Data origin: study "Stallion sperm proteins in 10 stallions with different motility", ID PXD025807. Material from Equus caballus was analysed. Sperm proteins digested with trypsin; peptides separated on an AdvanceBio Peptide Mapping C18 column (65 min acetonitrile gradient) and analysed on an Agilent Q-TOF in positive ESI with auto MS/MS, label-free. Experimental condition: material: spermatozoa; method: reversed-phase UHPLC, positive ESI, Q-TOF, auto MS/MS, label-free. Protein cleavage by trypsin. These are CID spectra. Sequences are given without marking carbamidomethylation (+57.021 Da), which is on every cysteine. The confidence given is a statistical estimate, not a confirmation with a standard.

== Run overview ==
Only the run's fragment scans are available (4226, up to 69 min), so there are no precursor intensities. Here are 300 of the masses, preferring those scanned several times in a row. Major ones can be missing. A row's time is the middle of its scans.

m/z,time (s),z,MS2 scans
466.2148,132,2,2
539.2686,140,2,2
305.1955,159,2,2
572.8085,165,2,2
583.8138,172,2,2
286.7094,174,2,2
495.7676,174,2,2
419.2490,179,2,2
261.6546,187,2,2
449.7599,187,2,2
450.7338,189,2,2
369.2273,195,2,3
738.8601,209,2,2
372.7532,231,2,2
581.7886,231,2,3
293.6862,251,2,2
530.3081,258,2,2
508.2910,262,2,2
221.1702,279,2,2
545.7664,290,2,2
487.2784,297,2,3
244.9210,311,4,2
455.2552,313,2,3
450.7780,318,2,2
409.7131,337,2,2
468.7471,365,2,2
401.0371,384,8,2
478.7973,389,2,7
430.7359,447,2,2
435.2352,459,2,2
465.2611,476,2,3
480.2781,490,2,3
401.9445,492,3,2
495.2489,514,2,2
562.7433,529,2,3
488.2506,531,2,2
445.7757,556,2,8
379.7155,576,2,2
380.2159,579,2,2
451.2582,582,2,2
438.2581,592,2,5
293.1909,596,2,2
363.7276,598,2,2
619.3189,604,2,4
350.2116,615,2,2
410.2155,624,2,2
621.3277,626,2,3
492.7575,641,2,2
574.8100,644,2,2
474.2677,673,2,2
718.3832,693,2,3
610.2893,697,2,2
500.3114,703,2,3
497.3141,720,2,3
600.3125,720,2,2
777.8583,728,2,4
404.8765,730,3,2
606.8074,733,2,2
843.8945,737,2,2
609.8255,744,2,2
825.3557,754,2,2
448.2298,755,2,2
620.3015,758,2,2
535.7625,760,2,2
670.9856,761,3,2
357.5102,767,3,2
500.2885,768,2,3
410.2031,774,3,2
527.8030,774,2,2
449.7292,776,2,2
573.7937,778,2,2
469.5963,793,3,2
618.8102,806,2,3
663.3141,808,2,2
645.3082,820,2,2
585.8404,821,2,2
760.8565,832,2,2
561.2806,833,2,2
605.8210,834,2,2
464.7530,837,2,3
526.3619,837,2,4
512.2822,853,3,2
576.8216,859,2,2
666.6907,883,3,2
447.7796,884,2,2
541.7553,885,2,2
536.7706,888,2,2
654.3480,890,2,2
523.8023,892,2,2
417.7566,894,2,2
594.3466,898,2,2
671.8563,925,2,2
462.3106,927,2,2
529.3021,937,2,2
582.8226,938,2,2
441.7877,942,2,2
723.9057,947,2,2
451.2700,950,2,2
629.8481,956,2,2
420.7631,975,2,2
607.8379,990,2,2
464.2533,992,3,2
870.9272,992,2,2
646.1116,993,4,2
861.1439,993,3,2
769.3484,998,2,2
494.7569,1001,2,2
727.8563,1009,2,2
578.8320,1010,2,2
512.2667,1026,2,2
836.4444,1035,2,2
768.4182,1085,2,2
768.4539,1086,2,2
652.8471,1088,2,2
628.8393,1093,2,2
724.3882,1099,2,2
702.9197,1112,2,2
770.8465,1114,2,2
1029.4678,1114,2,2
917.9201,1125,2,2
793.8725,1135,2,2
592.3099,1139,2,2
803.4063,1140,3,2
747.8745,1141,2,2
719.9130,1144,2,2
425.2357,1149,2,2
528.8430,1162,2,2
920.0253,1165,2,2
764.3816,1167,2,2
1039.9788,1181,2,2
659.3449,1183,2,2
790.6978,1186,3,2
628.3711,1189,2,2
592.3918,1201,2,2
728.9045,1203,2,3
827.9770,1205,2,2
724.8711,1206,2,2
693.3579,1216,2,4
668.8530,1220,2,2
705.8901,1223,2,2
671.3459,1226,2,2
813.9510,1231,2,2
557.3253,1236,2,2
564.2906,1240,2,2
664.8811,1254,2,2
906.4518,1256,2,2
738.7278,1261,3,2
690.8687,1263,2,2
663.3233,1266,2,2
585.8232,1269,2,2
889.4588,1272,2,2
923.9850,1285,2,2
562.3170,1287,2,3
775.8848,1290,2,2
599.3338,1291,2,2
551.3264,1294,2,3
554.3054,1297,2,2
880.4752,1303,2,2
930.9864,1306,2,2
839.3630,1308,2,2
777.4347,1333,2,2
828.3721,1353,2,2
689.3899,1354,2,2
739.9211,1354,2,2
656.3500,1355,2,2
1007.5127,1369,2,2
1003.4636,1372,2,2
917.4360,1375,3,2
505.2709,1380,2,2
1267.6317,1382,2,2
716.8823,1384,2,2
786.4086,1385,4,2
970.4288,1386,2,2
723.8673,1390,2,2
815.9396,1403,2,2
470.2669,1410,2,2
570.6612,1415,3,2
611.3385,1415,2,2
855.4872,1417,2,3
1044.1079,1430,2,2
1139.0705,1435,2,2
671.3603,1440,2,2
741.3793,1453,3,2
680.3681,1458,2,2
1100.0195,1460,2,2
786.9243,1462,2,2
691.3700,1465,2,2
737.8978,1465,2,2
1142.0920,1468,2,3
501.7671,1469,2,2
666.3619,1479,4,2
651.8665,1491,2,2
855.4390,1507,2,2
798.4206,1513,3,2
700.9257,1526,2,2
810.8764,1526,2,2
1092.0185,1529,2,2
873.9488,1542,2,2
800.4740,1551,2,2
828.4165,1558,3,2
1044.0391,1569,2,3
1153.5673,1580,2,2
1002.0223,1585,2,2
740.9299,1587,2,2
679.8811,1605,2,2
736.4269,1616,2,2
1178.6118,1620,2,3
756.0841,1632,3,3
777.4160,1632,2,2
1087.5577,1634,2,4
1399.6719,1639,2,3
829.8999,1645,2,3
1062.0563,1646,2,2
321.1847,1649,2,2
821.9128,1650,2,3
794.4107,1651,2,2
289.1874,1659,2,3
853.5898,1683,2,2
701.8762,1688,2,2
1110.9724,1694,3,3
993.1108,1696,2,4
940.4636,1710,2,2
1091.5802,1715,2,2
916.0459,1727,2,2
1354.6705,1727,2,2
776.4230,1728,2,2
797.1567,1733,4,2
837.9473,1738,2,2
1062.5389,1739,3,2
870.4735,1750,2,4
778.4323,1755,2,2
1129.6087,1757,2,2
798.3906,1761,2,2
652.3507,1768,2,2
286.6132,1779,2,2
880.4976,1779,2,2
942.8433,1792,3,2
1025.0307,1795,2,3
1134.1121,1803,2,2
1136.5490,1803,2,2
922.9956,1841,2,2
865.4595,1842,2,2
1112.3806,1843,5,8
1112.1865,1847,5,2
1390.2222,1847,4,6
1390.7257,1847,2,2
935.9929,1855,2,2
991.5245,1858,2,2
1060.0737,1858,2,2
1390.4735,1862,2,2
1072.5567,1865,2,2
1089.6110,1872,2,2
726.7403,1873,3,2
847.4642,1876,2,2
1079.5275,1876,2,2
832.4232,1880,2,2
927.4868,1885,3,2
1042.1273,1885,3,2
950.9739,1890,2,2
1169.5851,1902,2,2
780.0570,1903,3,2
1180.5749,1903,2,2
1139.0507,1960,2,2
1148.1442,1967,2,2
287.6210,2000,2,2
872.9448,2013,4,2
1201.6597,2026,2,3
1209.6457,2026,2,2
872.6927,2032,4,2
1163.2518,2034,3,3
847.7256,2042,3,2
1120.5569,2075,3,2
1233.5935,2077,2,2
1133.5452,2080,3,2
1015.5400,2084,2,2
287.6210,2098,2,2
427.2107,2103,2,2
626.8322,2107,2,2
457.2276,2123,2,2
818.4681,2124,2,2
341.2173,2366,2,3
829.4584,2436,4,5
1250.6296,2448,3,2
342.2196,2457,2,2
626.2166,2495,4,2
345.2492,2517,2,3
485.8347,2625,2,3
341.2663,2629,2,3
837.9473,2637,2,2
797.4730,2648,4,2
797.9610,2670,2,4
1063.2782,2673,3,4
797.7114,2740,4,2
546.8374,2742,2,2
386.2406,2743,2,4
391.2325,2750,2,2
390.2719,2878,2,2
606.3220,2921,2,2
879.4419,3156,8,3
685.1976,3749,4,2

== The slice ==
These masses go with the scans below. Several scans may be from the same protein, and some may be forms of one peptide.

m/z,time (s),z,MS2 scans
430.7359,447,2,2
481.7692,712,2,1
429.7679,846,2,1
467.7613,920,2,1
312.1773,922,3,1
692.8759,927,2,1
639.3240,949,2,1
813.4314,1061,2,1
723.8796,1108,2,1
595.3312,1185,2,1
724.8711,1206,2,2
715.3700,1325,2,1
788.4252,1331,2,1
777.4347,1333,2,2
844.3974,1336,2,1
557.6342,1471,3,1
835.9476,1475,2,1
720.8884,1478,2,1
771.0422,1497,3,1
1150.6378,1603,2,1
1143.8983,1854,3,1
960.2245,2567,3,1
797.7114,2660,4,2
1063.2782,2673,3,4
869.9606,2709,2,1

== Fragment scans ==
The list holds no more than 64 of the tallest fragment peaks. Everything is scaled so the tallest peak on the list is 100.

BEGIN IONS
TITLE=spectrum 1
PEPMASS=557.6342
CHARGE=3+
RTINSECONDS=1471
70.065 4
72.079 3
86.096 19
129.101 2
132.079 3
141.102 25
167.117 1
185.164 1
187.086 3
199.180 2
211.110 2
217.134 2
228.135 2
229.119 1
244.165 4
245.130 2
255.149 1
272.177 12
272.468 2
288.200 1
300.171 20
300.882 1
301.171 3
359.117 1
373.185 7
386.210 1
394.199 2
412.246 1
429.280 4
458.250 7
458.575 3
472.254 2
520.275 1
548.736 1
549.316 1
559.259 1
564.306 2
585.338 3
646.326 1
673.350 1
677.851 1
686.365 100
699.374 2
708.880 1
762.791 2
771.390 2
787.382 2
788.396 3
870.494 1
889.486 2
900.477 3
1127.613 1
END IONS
Peak assignments: 244.165 (y2 +PK); 429.280 (y4 +GK); 673.350 (y6 +DE); 394.199 (y7²⁺ +N); 900.477 (y8 +I); 564.306 (y10²⁺ +QV); 686.365 (y12²⁺ +PF); 300.171 (b2 +LW); 129.101 (y1-H2O); 677.851 (y12-NH3²⁺); 272.177 (a2); 217.134 (int(PF-CO)); 228.135 (int(QV)); 245.130 (int(PF)); 359.117 (int(NDE)); 373.185 (int(PFQ)); 472.254 (int(PFQV)); 585.338 (int(PFQVI)); 70.065 (immonium P); 72.079 (immonium V); 86.096 (immonium L/I)
Assignment: LWPFQVINDEGKPK, probability 99%

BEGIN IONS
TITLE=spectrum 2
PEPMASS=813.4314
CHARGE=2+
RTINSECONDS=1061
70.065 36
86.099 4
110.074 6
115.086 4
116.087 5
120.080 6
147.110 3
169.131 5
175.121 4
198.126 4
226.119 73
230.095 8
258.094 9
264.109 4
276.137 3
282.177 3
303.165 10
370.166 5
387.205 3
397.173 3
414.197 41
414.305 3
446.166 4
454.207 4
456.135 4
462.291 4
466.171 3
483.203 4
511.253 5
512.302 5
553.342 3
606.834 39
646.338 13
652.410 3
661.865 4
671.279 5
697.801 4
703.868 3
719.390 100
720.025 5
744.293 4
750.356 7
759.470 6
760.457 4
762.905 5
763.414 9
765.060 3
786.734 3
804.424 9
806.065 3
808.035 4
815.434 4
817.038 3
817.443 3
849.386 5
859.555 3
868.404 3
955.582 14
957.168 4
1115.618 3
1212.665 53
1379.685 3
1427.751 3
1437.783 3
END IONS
Peak assignments: 147.110 (y1 +K); 462.291 (y4 +TIT); 759.470 (y7 +PTV); 955.582 (y9 +PV); 1115.618 (y10 +C); 1212.665 (y11 +P); 606.834 (y11²⁺); 1437.783 (y13 +PQ); 719.390 (y13²⁺); 762.905 (y14²⁺ +S); 414.197 (b4); 511.253 (b5 +P); 671.279 (b6 +C); 661.865 (y12-H2O²⁺); 397.173 (b4-NH3); 849.386 (b8-H2O); 804.424 (precursor-H2O²⁺); 226.119 (int(PQ)); 454.207 (int(PCPV)); 483.203 (int(PQPC)); 70.065 (immonium P); 763.414 (y14²⁺ 13C)
Assignment: TSPQPCPVPTVTITK, probability 99%

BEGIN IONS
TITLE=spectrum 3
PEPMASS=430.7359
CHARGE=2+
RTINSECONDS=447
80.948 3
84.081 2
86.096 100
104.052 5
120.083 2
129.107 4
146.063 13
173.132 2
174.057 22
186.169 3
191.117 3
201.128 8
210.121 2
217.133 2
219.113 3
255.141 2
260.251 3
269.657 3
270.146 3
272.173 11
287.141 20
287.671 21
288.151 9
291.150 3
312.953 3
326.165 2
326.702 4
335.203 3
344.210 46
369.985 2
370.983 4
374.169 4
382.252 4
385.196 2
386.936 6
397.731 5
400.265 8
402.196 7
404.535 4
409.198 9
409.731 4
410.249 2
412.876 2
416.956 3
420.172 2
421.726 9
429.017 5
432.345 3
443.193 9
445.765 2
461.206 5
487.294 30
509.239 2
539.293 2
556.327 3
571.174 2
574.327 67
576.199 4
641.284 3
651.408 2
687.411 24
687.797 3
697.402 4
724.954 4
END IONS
Peak assignments: 272.173 (y2 +PR); 400.265 (y3 +K); 487.294 (y4 +S); 574.327 (y5 +S); 287.671 (y5²⁺); 687.411 (y6 +I); 344.210 (y6²⁺); 174.057 (b1 +[Acetyl]-M); 287.141 (b2 +I); 374.169 (b3 +S); 461.206 (b4 +S); 255.141 (y2-NH3); 382.252 (y3-H2O); 335.203 (y6-H2O²⁺); 443.193 (b4-H2O); 146.063 (a1); 421.726 (precursor-H2O²⁺); 84.081 (immonium K-NH3); 86.096 (immonium L/I); 104.052 (immonium M)
Assignment: [Acetyl]-MISSKPR, probability 98%

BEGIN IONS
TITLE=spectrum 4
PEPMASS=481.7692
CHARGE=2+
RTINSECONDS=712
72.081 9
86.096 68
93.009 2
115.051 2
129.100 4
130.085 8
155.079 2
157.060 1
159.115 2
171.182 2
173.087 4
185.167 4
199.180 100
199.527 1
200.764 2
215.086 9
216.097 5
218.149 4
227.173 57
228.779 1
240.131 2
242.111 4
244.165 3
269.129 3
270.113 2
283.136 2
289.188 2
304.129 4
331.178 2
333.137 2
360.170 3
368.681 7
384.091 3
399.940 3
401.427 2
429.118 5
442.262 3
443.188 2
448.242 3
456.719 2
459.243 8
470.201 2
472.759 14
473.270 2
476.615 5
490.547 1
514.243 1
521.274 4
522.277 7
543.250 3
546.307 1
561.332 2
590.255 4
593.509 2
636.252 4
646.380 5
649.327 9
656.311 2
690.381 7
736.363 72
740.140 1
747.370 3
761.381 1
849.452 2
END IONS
Peak assignments: 218.149 (y2 +AK); 289.188 (y3 +A); 521.274 (y5 +MT); 649.327 (y6 +Q); 736.363 (y7 +S); 368.681 (y7²⁺); 849.452 (y8 +I); 227.173 (b2 +LI); 442.262 (b4 +SQ); 129.100 (y1-H2O); 130.085 (y1-NH3); 360.170 (y7-NH3²⁺); 199.180 (a2); 472.759 (precursor-H2O²⁺); 216.097 (int(SQ)); 304.129 (int(MTA)); 86.096 (immonium L/I)
Assignment: LISQMTAAK, probability 99%

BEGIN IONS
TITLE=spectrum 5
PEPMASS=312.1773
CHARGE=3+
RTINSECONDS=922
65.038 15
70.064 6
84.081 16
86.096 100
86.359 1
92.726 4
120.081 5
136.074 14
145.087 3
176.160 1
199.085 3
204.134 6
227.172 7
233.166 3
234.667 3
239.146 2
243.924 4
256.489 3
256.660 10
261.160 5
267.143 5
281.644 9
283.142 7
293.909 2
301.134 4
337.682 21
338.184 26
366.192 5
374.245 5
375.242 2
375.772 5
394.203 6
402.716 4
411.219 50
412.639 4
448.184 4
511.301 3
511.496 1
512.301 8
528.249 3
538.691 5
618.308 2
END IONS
Peak assignments: 204.134 (y2 +GK); 374.245 (y4 +GL); 511.301 (y5 +H); 337.682 (y6²⁺ +Y); 411.219 (y7²⁺ +F); 261.160 (b2 +LF); 618.308 (b5 +YHG); 366.192 (b6²⁺ +L); 233.166 (a2); 84.081 (immonium K-NH3); 86.096 (immonium L/I); 120.081 (immonium F); 136.074 (immonium Y)
Assignment: LFYHGLGK, probability 95%

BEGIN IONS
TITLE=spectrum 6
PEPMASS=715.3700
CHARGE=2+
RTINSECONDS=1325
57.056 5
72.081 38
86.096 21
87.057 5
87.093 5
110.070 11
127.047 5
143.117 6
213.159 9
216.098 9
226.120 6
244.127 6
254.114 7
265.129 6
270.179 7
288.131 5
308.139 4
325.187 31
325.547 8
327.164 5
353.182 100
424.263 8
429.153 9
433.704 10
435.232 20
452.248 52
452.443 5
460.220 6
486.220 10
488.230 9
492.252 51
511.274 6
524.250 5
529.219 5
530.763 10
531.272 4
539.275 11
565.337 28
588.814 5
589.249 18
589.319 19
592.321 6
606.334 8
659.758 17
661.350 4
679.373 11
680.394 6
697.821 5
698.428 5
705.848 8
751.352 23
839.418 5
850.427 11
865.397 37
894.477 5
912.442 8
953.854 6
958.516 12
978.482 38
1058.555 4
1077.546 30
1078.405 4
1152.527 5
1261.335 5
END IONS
Peak assignments: 435.232 (y3 +PYR); 492.252 (y4 +G); 751.352 (y6 +CV); 865.397 (y7 +N); 978.482 (y8 +L); 1077.546 (y9 +V); 539.275 (y9²⁺); 588.814 (y10²⁺ +V); 254.114 (b3 +[Gln->pyro-Glu]-QAA); 353.182 (b4 +V); 452.248 (b5 +V); 565.337 (b6 +L); 679.373 (b7 +N); 839.418 (b8 +C); 530.763 (y9-NH3²⁺); 226.120 (a3); 325.187 (a4); 213.159 (int(VL)); 270.179 (int(AVV)); 72.081 (immonium V); 86.096 (immonium L/I)
Assignment: [Gln->pyro-Glu]-QAAVVLNCVGPYR, probability 90%

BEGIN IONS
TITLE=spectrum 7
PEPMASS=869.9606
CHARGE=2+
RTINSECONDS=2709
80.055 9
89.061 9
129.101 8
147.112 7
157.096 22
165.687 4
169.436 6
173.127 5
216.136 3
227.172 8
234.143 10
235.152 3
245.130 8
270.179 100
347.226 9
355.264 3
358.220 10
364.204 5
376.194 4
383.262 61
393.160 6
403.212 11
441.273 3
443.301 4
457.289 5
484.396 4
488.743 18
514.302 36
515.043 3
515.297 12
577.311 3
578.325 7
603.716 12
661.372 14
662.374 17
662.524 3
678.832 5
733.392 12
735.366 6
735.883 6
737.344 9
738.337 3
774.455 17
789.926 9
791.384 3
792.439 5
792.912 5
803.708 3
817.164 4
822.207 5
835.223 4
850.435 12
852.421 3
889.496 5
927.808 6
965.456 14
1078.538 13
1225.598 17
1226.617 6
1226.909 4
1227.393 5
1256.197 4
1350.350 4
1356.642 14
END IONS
Peak assignments: 147.112 (y1 +K); 234.143 (y2 +S); 347.226 (y3 +L); 577.311 (y5 +TE); 737.344 (y6 +C); 850.435 (y7 +I); 965.456 (y8 +D); 1078.538 (y9 +L); 1225.598 (y10 +F); 1356.642 (y11 +M); 678.832 (y11²⁺); 735.366 (y12²⁺ +L); 157.096 (b1 +[Carbamyl]-I); 270.179 (b2 +L); 383.262 (b3 +L); 514.302 (b4 +M); 661.372 (b5 +F); 774.455 (b6 +L); 216.136 (y2-H2O); 129.101 (a1); 355.264 (a3); 227.172 (int(LL)); 245.130 (int(LM))
Assignment: [Carbamyl]-ILLMFLDICTELSK, probability 90%

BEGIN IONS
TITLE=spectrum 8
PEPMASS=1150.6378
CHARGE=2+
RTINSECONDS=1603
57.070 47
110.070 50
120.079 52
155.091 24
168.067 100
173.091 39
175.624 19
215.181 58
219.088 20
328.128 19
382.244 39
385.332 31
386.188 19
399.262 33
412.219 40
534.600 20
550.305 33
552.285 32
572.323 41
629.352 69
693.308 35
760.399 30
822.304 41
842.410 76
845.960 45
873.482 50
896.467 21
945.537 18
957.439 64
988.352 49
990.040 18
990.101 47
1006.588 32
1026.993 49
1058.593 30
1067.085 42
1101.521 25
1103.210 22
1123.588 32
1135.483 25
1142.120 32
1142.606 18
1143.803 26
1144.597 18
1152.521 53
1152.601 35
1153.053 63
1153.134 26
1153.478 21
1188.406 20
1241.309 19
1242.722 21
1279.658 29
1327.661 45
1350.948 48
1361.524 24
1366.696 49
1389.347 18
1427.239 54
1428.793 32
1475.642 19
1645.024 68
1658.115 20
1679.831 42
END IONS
Peak assignments: 1242.722 (y11); 990.040 (y19²⁺); 1058.593 (y20²⁺ +H); 572.323 (b5); 629.352 (b6 +G); 760.399 (b7 +M); 873.482 (b8 +I); 1142.120 (precursor-NH3²⁺); 110.070 (immonium H)
Assignment: LAHHLGMIAGGTGITPMLQLIR, probability 90%

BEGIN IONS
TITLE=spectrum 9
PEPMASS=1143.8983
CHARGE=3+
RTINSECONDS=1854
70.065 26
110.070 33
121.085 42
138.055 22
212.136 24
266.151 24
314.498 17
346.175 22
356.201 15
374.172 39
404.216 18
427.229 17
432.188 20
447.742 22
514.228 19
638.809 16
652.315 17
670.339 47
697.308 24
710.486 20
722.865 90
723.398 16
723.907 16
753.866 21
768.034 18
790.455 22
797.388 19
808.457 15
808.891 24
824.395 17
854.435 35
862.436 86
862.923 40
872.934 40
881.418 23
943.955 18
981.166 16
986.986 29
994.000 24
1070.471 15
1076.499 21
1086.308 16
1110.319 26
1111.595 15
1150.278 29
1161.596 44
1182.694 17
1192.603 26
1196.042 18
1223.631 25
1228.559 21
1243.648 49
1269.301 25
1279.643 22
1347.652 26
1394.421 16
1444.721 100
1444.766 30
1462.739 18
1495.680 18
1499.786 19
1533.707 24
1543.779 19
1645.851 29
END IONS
Peak assignments: 1161.596 (y11); 638.809 (y12²⁺ +D); 1347.652 (y13 +A); 1444.721 (y14 +P); 722.865 (y14²⁺); 1543.779 (y15 +V); 670.339 (b7); 854.435 (b9 +PS); 1192.603 (b13); 1279.643 (b14 +S); 652.315 (b7-H2O); 70.065 (immonium P)
Assignment: VTTPPSSPSPAAVSPEFAYVPADPAQFAAQMLGK, probability 90%

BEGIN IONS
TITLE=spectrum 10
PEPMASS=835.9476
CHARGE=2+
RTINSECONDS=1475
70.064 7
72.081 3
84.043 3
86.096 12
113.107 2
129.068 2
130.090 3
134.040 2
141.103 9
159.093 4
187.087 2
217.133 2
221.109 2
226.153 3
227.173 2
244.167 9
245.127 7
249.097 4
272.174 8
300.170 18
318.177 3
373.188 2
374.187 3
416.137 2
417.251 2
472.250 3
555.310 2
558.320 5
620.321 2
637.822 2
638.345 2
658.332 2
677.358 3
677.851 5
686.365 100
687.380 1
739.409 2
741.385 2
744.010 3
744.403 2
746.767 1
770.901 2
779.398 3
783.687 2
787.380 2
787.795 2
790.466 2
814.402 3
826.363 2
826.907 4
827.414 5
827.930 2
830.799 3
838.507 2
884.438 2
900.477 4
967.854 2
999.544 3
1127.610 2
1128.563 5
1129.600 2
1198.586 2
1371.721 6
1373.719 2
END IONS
Same neutral mass as scan 1, at another charge and at about the same time. The peaks in common include scan 1's b2, y2, y8 and y12²⁺.
Peak assignments: 244.167 (y2 +PK); 558.320 (y5 +EGK); 787.380 (y7 +ND); 900.477 (y8 +I); 999.544 (y9 +V); 1127.610 (y10 +Q); 1371.721 (y12 +PF); 686.365 (y12²⁺); 779.398 (y13²⁺ +W); 300.170 (b2 +LW); 226.153 (y2-H2O); 555.310 (y10-H2O²⁺); 677.358 (y12-H2O²⁺); 677.851 (y12-NH3²⁺); 770.901 (y13-NH3²⁺); 272.174 (a2); 217.133 (int(PF-CO)); 245.127 (int(PF)); 373.188 (int(PFQ)); 416.137 (int(NDEG)); 70.064 (immonium P); 72.081 (immonium V); 84.043 (immonium E-H2O); 86.096 (immonium L/I); 159.093 (immonium W)
Assignment: LWPFQVINDEGKPK, probability 99%

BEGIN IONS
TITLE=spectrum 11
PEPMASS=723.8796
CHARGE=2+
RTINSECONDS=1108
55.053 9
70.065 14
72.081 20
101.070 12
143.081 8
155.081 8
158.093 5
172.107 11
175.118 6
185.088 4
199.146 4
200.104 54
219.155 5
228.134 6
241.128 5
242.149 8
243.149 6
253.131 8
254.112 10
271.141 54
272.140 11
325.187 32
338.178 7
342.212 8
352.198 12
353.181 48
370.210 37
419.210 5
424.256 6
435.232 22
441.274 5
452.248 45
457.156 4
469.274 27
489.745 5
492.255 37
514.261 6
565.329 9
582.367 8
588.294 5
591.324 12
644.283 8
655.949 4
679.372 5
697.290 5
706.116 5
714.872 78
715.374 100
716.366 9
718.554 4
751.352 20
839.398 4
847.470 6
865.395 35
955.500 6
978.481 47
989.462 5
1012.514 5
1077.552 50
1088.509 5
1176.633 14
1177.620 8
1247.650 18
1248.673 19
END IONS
Compared with scan 6, this peptide measures about 17.02 Da heavier. Shared peaks include scan 6's y3, y4, y6, y7, y8 and y9. Shifted by that mass: that scan's b3 to 271.141, b4 to 370.210, b5 to 469.274, b6 to 582.367.
Peak assignments: 175.118 (y1 +R); 338.178 (y2 +Y); 435.232 (y3 +P); 492.255 (y4 +G); 591.324 (y5 +V); 751.352 (y6 +C); 865.395 (y7 +N); 978.481 (y8 +L); 489.745 (y8²⁺); 1077.552 (y9 +V); 1176.633 (y10 +V); 1247.650 (y11 +A); 200.104 (b2 +QA); 271.141 (b3 +A); 370.210 (b4 +V); 469.274 (b5 +V); 582.367 (b6 +L); 955.500 (b9 +NCV); 1012.514 (b10 +G); 158.093 (y1-NH3); 253.131 (b3-H2O); 254.112 (b3-NH3); 352.198 (b4-H2O); 353.181 (b4-NH3); 452.248 (b5-NH3); 565.329 (b6-NH3); 679.372 (b7-NH3); 839.398 (b8-NH3); 101.070 (a1); 172.107 (a2); 243.149 (a3); 342.212 (a4); 714.872 (precursor-H2O²⁺); 715.374 (precursor-NH3²⁺); 143.081 (int(AA)); 155.081 (int(GP)); 228.134 (int(LN)); 242.149 (int(AAV)); 70.065 (immonium P); 72.081 (immonium V)
Assignment: QAAVVLNCVGPYR, probability 99%

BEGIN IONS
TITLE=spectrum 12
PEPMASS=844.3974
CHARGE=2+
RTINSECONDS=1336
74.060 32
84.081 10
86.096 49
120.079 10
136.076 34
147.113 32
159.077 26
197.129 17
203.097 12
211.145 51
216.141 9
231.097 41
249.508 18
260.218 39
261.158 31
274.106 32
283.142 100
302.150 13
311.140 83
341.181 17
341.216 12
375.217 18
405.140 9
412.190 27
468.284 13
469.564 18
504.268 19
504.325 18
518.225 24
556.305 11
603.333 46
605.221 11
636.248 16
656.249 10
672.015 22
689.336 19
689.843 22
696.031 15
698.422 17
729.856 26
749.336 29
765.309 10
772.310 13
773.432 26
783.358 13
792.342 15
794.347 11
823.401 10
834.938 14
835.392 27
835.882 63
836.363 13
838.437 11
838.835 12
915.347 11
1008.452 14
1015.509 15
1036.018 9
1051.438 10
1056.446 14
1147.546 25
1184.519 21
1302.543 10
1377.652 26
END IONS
Peak assignments: 147.113 (y1 +K); 375.217 (y3 +DI); 504.268 (y4 +E); 603.333 (y5 +V); 773.432 (y7 +GI); 1147.546 (y10 +DQM); 1377.652 (y12 +TE); 689.336 (y12²⁺); 311.140 (b2 +YF); 412.190 (b3 +T); 656.249 (b5 +ED); 915.347 (b7 +QM); 1184.519 (b10 +GIV); 1015.509 (y9-NH3); 283.142 (a2); 835.392 (precursor-H2O²⁺); 835.882 (precursor-NH3²⁺); 231.097 (int(TE)); 302.150 (int(MGI)); 74.060 (immonium T); 84.081 (immonium K-NH3); 86.096 (immonium L/I); 120.079 (immonium F); 136.076 (immonium Y); 689.843 (y12²⁺ 13C)
Assignment: YFTEDQMGIVEDIK, probability 99%

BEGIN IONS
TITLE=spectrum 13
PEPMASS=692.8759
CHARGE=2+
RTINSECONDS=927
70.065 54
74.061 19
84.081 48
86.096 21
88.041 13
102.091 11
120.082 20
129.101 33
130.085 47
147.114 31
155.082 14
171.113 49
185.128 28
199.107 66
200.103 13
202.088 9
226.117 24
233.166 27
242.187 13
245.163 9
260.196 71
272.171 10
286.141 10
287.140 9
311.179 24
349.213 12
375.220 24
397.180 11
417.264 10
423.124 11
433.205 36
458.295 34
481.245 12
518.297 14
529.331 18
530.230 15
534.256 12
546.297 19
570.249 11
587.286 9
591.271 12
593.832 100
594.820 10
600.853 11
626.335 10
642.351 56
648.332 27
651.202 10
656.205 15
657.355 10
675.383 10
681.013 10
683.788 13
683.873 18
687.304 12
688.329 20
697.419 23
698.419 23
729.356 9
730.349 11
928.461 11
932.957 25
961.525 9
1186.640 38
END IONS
Peak assignments: 147.114 (y1 +K); 458.295 (y4 +PLT); 529.331 (y5 +A); 697.419 (y7 +PA); 349.213 (y7²⁺); 961.525 (y9 +TY); 1186.640 (y11 +PQ); 593.832 (y11²⁺); 642.351 (y12²⁺ +P); 199.107 (b2 +TP); 688.329 (b6); 129.101 (y1-H2O); 130.085 (y1-NH3); 74.061 (a1); 171.113 (a2); 683.873 (precursor-H2O²⁺); 226.117 (int(PQ)); 433.205 (int(TYPA)); 70.065 (immonium P); 84.081 (immonium K-NH3); 86.096 (immonium L/I)
Assignment: TPPQTYPAAPLTK, probability 98%

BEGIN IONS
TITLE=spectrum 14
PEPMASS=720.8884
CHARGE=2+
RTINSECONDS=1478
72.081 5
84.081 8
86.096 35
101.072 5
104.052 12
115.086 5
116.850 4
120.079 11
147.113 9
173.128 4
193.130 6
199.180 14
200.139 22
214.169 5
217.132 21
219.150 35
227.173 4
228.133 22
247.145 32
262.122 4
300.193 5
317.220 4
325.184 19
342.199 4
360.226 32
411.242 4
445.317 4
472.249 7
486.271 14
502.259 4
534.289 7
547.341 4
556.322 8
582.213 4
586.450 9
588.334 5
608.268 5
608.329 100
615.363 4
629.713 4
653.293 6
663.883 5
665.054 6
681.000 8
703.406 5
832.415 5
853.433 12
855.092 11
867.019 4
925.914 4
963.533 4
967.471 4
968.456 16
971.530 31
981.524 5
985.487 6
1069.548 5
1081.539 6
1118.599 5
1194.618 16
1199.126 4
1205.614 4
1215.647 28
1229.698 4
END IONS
Peak assignments: 147.113 (y1 +K); 853.433 (y7); 968.456 (y8 +D); 1081.539 (y9 +L); 1194.618 (y10 +I); 247.145 (b2 +FV); 360.226 (b3 +I); 588.334 (b5 +LD); 219.150 (a2); 342.199 (int(ILD)); 72.081 (immonium V); 84.081 (immonium K-NH3); 86.096 (immonium L/I); 120.079 (immonium F)
Assignment: FVILDTDDYVLK, probability 90%

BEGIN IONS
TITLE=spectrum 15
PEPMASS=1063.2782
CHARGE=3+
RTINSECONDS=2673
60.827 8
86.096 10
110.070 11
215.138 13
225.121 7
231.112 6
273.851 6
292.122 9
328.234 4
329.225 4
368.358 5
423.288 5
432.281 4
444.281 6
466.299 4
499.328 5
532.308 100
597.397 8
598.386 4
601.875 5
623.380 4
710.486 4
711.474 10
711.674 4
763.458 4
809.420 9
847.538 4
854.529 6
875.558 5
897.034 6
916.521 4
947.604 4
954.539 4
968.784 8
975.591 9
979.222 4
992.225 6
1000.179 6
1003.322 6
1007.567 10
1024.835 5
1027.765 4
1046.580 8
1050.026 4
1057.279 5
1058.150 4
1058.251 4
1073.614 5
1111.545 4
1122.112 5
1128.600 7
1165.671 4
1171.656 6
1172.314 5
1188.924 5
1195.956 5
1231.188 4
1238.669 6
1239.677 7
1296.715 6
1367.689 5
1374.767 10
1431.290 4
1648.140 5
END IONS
Peak assignments: 1238.669 (y11); 1367.689 (y12 +E); 809.420 (y14²⁺ +HI); 1007.567 (y18²⁺); 1239.677 (y22²⁺); 215.138 (b2 +TL); 597.397 (b6); 710.486 (b7 +L); 847.538 (b8 +H); 623.380 (b12²⁺); 854.529 (b16²⁺); 975.591 (b18²⁺ +IE); 1231.188 (y22-NH3²⁺); 423.288 (b4-H2O); 1057.279 (precursor-H2O³⁺); 86.096 (immonium L/I); 110.070 (immonium H)
Assignment: TLLLGVLHVLDALLVHIEGHLQSLATQQR, probability 90%

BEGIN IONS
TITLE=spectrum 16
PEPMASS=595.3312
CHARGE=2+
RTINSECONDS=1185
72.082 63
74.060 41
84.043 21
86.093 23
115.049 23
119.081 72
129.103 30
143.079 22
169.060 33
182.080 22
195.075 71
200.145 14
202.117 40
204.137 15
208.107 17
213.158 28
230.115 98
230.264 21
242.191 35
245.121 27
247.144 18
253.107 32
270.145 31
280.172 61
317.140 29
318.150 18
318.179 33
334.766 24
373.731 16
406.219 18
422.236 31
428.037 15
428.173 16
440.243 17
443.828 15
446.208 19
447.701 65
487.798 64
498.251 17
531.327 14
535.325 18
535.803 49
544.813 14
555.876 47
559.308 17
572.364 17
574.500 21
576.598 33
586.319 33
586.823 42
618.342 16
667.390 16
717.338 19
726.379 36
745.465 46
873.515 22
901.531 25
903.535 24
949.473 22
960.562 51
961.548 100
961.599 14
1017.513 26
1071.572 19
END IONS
Peak assignments: 422.236 (y4); 535.325 (y5 +L); 745.465 (y7 +PL); 873.515 (y8 +Q); 960.562 (y9 +S); 544.813 (y10²⁺ +Q); 230.115 (b2 +TQ); 317.140 (b3 +S); 129.103 (y1-H2O); 1071.572 (y10-NH3); 535.803 (y10-H2O²⁺); 428.173 (b4-NH3); 74.060 (a1); 202.117 (a2); 586.319 (precursor-H2O²⁺); 586.823 (precursor-NH3²⁺)
Assignment: TQSQPLLAGFK, probability 99%

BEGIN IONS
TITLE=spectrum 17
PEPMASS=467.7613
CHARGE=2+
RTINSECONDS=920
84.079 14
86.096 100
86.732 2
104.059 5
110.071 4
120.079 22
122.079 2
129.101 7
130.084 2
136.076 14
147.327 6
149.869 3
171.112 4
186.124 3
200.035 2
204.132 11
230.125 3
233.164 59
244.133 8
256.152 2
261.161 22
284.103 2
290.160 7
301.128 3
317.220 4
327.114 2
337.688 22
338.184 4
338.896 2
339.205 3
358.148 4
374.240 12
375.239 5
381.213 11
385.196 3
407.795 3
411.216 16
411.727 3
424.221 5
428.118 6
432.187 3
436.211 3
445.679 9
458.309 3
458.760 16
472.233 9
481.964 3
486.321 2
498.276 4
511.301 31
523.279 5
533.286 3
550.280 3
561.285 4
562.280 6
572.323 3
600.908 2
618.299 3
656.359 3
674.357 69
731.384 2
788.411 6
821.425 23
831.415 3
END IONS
The same neutral mass as scan 5, at another charge and at about the same time. Shared peaks include that scan's b2, b5, y2, y4, y5, y6²⁺ and y7²⁺.
Peak assignments: 204.132 (y2 +GK); 317.220 (y3 +L); 374.240 (y4 +G); 511.301 (y5 +H); 256.152 (y5²⁺); 674.357 (y6 +Y); 337.688 (y6²⁺); 821.425 (y7 +F); 411.216 (y7²⁺); 261.161 (b2 +LF); 424.221 (b3 +Y); 561.285 (b4 +H); 618.299 (b5 +G); 731.384 (b6 +L); 788.411 (b7 +G); 129.101 (y1-H2O); 130.084 (y1-NH3); 186.124 (y2-H2O); 233.164 (a2); 533.286 (a4); 458.760 (precursor-H2O²⁺); 171.112 (int(GL)); 301.128 (int(YH)); 358.148 (int(YHG)); 84.079 (immonium K-NH3); 86.096 (immonium L/I); 110.071 (immonium H); 120.079 (immonium F); 136.076 (immonium Y)
Assignment: LFYHGLGK, probability 99%

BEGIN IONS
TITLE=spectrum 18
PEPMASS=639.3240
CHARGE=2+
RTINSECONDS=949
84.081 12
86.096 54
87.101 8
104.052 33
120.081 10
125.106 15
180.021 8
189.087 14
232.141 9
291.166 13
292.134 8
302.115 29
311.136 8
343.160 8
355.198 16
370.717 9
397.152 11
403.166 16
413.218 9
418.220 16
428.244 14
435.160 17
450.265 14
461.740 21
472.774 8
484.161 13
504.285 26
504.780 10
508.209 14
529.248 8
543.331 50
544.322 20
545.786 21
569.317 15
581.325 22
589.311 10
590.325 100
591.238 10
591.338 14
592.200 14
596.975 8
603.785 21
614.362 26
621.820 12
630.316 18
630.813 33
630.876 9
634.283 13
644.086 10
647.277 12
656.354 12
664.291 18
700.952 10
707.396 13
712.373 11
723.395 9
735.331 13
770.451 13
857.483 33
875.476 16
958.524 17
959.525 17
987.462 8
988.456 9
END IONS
Peak assignments: 232.141 (y2 +GR); 543.331 (y5 +PTL); 614.362 (y6 +A); 770.451 (y8 +GV); 857.483 (y9 +S); 958.524 (y10 +T); 189.087 (b2 +TS); 508.209 (b5 +MTS); 664.291 (b7 +GV); 735.331 (b8 +A); 302.115 (b3-H2O); 403.166 (b4-H2O); 292.134 (a3); 630.316 (precursor-H2O²⁺); 630.813 (precursor-NH3²⁺); 86.096 (immonium L/I); 104.052 (immonium M); 87.101 (immonium L/I 13C); 959.525 (y10 13C)
Assignment: TSMTSGVAPTLGR, probability 90%

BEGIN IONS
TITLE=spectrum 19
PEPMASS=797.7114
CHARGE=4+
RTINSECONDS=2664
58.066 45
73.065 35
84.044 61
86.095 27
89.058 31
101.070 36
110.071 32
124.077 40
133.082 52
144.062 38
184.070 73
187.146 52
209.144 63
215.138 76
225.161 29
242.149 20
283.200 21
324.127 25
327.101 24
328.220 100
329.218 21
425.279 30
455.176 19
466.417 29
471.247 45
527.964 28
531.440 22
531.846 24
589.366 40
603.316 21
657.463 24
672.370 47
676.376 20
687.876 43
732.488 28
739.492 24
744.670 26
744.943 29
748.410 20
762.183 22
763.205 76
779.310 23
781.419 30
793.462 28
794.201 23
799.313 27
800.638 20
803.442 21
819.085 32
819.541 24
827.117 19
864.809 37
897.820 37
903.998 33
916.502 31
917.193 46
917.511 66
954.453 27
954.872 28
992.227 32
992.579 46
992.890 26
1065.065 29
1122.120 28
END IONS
Peak assignments: 603.316 (y5); 803.442 (y7 +SL); 1065.065 (y19²⁺); 916.502 (y25³⁺); 215.138 (b2 +TL); 328.220 (b3 +L); 187.146 (a2); 793.462 (precursor-NH3⁴⁺); 84.044 (immonium E-H2O); 86.095 (immonium L/I); 101.070 (immonium Q); 110.071 (immonium H)
Assignment: TLLLGVLHVLDALLVHIEGHLQSLATQQR, probability 60% or none of these, probability 40%

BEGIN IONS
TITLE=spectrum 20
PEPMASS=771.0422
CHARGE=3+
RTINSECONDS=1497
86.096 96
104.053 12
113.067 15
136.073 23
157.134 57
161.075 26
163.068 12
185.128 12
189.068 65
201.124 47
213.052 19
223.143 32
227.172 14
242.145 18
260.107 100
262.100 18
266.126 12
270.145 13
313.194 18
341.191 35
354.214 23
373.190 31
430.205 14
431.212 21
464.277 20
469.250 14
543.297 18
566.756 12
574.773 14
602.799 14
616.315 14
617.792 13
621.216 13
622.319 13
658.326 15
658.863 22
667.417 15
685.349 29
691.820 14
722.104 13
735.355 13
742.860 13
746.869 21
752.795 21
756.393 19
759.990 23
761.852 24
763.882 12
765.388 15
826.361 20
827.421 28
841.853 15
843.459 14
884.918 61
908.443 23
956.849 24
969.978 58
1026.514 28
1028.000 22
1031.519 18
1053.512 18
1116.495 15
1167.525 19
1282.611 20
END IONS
Peak assignments: 341.191 (y3 +HGK); 469.250 (y4 +Q); 616.315 (y5 +F); 1031.519 (y9); 691.820 (y12²⁺ +TYS); 827.421 (y15²⁺ +LGT); 884.918 (y16²⁺ +D); 969.978 (y18²⁺ +GI); 1026.514 (y19²⁺ +I); 189.068 (b2 +GM); 260.107 (b3 +A); 373.190 (b4 +I); 430.205 (b5 +G); 543.297 (b6 +I); 658.326 (b7 +D); 761.852 (y14-H2O²⁺); 1053.512 (y20-NH3²⁺); 161.075 (a2); 157.134 (int(AI-CO)); 185.128 (int(AI)); 266.126 (int(QH)); 86.096 (immonium L/I); 104.053 (immonium M)
Assignment: GMAIGIDLGTTYSCVGVFQHGK, probability 99%

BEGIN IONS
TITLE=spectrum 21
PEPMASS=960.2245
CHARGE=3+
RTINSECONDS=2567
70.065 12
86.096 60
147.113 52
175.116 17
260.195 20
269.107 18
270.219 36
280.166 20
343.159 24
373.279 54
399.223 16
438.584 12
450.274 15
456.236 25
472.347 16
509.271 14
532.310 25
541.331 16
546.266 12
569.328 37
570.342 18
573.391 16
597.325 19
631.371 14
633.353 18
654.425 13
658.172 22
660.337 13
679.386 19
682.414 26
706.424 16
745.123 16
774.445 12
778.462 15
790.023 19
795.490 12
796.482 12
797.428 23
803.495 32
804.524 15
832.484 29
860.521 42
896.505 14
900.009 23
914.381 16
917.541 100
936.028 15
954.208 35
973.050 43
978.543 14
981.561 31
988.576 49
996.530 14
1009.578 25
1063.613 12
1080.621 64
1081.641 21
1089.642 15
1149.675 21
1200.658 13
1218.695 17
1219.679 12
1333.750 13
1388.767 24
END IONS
Peak assignments: 147.113 (y1 +K); 260.195 (y2 +I); 373.279 (y3 +L); 472.347 (y4 +V); 573.391 (y5 +T); 803.495 (y7 +VM); 860.521 (y8 +G); 917.541 (y9 +G); 988.576 (y10 +A); 1089.642 (y11 +T); 1388.767 (y14 +GLE); 900.009 (y18²⁺); 343.159 (b3 +VQD); 456.236 (b4 +L); 569.328 (b5 +L); 682.414 (b6 +L); 795.490 (b7 +L); 1009.578 (b9 +DV); 1080.621 (b10 +A); 450.274 (y9-H2O²⁺); 1200.658 (y12-H2O); 778.462 (b7-NH3); 1063.613 (b10-NH3); 541.331 (a5); 954.208 (precursor-H2O³⁺); 399.223 (int(LDVA)); 70.065 (immonium P); 86.096 (immonium L/I)
Assignment: VQDLLLLDVAPLSLGLETAGGVMTVLIK, probability 99%

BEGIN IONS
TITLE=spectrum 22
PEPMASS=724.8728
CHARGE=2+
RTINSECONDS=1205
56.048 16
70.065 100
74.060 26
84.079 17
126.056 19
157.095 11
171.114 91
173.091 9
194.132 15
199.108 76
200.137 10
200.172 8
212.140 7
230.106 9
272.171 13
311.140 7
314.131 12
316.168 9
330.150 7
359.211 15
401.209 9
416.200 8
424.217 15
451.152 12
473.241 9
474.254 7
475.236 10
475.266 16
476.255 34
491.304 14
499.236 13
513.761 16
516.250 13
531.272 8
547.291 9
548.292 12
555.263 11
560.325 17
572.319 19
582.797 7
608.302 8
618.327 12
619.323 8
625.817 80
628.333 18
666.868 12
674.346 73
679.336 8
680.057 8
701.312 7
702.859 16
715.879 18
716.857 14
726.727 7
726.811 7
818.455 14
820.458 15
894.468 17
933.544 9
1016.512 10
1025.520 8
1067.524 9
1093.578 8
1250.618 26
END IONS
Peak assignments: 476.255 (y4); 547.291 (y5 +A); 618.327 (y6 +A); 894.468 (y8 +YL); 1025.520 (y9 +M); 1250.618 (y11 +PQ); 625.817 (y11²⁺); 674.346 (y12²⁺ +P); 199.108 (b2 +TP); 424.217 (b4 +PQ); 555.263 (b5 +M); 74.060 (a1); 171.114 (a2); 330.150 (int(PMT)); 70.065 (immonium P)
Assignment: TPPQMYLAAPMTK, probability 90%

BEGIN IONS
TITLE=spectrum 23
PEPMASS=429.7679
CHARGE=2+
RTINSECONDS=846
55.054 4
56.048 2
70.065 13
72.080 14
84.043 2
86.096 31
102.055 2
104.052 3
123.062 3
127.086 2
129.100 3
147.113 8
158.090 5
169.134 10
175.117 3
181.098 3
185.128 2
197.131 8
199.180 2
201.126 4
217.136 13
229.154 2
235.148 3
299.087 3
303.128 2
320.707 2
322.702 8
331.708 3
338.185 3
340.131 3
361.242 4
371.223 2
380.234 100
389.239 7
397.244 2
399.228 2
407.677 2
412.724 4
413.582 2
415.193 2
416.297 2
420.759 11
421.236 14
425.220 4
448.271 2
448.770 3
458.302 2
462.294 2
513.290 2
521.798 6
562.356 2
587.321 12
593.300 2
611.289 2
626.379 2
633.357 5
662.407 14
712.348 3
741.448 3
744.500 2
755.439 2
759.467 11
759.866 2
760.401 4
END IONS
Against scan 2, the neutral mass is about 767.33 Da lighter. Recurring here: that scan's y1, y4 and y7.
Peak assignments: 147.113 (y1 +K); 361.242 (y3 +IT); 462.294 (y4 +T); 662.407 (y6 +TV); 331.708 (y6²⁺); 759.467 (y7 +P); 380.234 (y7²⁺); 197.131 (b2 +VP); 397.244 (b4 +TV); 322.702 (y6-H2O²⁺); 741.448 (y7-H2O); 371.223 (y7-H2O²⁺); 169.134 (a2); 420.759 (precursor-H2O²⁺); 70.065 (immonium P); 72.080 (immonium V); 86.096 (immonium L/I)
Assignment: VPTVTITK, probability 90%

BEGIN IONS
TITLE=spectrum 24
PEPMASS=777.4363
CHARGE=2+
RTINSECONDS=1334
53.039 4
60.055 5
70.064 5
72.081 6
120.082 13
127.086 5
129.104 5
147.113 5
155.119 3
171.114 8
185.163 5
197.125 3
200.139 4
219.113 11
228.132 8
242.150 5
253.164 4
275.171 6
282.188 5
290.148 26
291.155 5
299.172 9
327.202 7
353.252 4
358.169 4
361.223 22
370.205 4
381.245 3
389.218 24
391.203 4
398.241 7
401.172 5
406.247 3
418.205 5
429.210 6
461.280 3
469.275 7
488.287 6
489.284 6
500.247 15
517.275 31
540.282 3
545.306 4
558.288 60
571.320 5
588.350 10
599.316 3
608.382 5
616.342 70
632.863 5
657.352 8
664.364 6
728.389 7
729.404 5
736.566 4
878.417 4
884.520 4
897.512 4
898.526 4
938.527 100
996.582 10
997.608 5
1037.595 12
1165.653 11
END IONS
Peak assignments: 147.113 (y1 +K); 275.171 (y2 +Q); 558.288 (y5 +PAD); 657.352 (y6 +V); 728.389 (y7 +A); 938.527 (y9 +PI); 1037.595 (y10 +V); 1165.653 (y11 +Q); 632.863 (y12²⁺ +V); 219.113 (b2 +FA); 290.148 (b3 +A); 389.218 (b4 +V); 517.275 (b5 +Q); 616.342 (b6 +V); 897.512 (b9 +PIA); 996.582 (b10 +V); 540.282 (y5-H2O); 500.247 (b5-NH3); 599.316 (b6-NH3); 361.223 (a4); 489.284 (a5); 588.350 (a6); 171.114 (int(AV)); 200.139 (int(VQ-CO)); 228.132 (int(VQ)); 242.150 (int(AAV)); 299.172 (int(AVQ)); 327.202 (int(VQV)); 370.205 (int(AAVQ)); 381.245 (int(VPIA)); 398.241 (int(AVQV)); 70.064 (immonium P); 72.081 (immonium V); 120.082 (immonium F)
Assignment: FAAVQVPIAVPADQK, probability 99%

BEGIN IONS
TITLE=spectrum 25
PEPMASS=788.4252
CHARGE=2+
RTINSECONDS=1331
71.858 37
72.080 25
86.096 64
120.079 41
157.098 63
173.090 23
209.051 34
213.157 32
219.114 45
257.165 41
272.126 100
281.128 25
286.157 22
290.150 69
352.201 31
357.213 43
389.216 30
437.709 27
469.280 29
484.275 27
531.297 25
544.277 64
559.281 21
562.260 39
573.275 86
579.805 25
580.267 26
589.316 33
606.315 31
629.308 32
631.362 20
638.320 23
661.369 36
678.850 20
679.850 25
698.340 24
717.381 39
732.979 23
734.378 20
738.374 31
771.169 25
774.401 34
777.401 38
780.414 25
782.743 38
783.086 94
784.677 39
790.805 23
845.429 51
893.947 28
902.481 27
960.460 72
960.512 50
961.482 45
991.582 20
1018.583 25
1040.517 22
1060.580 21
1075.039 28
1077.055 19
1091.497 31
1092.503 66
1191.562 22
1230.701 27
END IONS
Peak assignments: 580.267 (y5); 960.512 (y9); 219.114 (b2 +FA); 290.150 (b3 +A); 389.216 (b4 +V); 562.260 (y5-H2O); 72.080 (immonium V); 86.096 (immonium L/I); 120.079 (immonium F)
Assignment: FAAVQVPIAVPADQK + a sodium ion in place of a proton (+21.982 Da) (site open), probability 40% or none of these, probability 60%

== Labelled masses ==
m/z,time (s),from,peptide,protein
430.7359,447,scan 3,[Acetyl]-MISSKPR,CABYR
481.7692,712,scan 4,LISQMTAAK,IQ domain-containing protein N (A0A9L0S995)
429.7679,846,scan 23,VPTVTITK,IQ domain-containing protein N (A0A9L0S995)
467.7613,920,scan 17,LFYHGLGK,CYB5R2
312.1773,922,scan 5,LFYHGLGK,CYB5R2
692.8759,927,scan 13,TPPQTYPAAPLTK,IQ domain-containing protein N (A0A9L0S995)
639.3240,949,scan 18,TSMTSGVAPTLGR,IQ domain-containing protein N (A0A9L0S995)
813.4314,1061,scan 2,TSPQPCPVPTVTITK,IQ domain-containing protein N (A0A9L0S995)
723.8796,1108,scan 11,QAAVVLNCVGPYR,SCCPDH
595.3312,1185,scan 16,TQSQPLLAGFK,IQ domain-containing protein N (A0A9L0S995)
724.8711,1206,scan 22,TPPQMYLAAPMTK,IQ domain-containing protein N (A0A9L0S995)
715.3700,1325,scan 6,[Gln->pyro-Glu]-QAAVVLNCVGPYR,SCCPDH
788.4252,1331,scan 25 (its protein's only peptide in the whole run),FAAVQVPIAVPADQK + a sodium ion in place of a proton (+21.982 Da) (site open) (only a guess),"CABYR, if the peptide is right (rests on one peptide)"
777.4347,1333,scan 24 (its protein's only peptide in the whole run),FAAVQVPIAVPADQK,CABYR (rests on one peptide)
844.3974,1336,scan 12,YFTEDQMGIVEDIK,ACTL7A
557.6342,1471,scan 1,LWPFQVINDEGKPK,HSPA1L
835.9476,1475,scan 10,LWPFQVINDEGKPK,HSPA1L
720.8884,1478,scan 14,FVILDTDDYVLK,EFHC1
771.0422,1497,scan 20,GMAIGIDLGTTYSCVGVFQHGK,HSPA1L
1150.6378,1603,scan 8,LAHHLGMIAGGTGITPMLQLIR,CYB5R2
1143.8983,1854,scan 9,VTTPPSSPSPAAVSPEFAYVPADPAQFAAQMLGK,CABYR
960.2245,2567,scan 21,VQDLLLLDVAPLSLGLETAGGVMTVLIK,HSPA1L
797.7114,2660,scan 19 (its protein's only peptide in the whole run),TLLLGVLHVLDALLVHIEGHLQSLATQQR (uncertain),"Transmembrane protein 89 (A0A9L0SYS4), if the peptide is right (rests on one peptide)"
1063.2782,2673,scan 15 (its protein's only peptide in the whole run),TLLLGVLHVLDALLVHIEGHLQSLATQQR,Transmembrane protein 89 (A0A9L0SYS4) (rests on one peptide)
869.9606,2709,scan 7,[Carbamyl]-ILLMFLDICTELSK,SPACA9

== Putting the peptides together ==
- Scans 1, 10, 20 and 21: 3 peptides of Heat shock 70 kDa protein 1-like (HSPA1L, F7D7T6). These scans cover residues 6-27, 91-104 and 390-417 of its 641 residues.
- Scans 2, 4, 13, 16, 18, 22 and 23: 7 peptides of IQ domain-containing protein N (A0A9L0S995). These scans cover residues 105-113, 402-435, 488-502, 893-903 and 2087-2099 of its 3469 residues.
- Scans 3 and 9: 2 peptides of Calcium-binding tyrosine phosphorylation-regulated protein (CABYR, A0A3Q2H8I8). These scans cover residues 1-7 and 152-185 of its 482 residues.
- Scans 5, 8 and 17: 2 peptides of NADH-cytochrome b5 reductase (CYB5R2, A0A9L0TM57). These scans cover residues 153-160 and 175-196 of its 305 residues.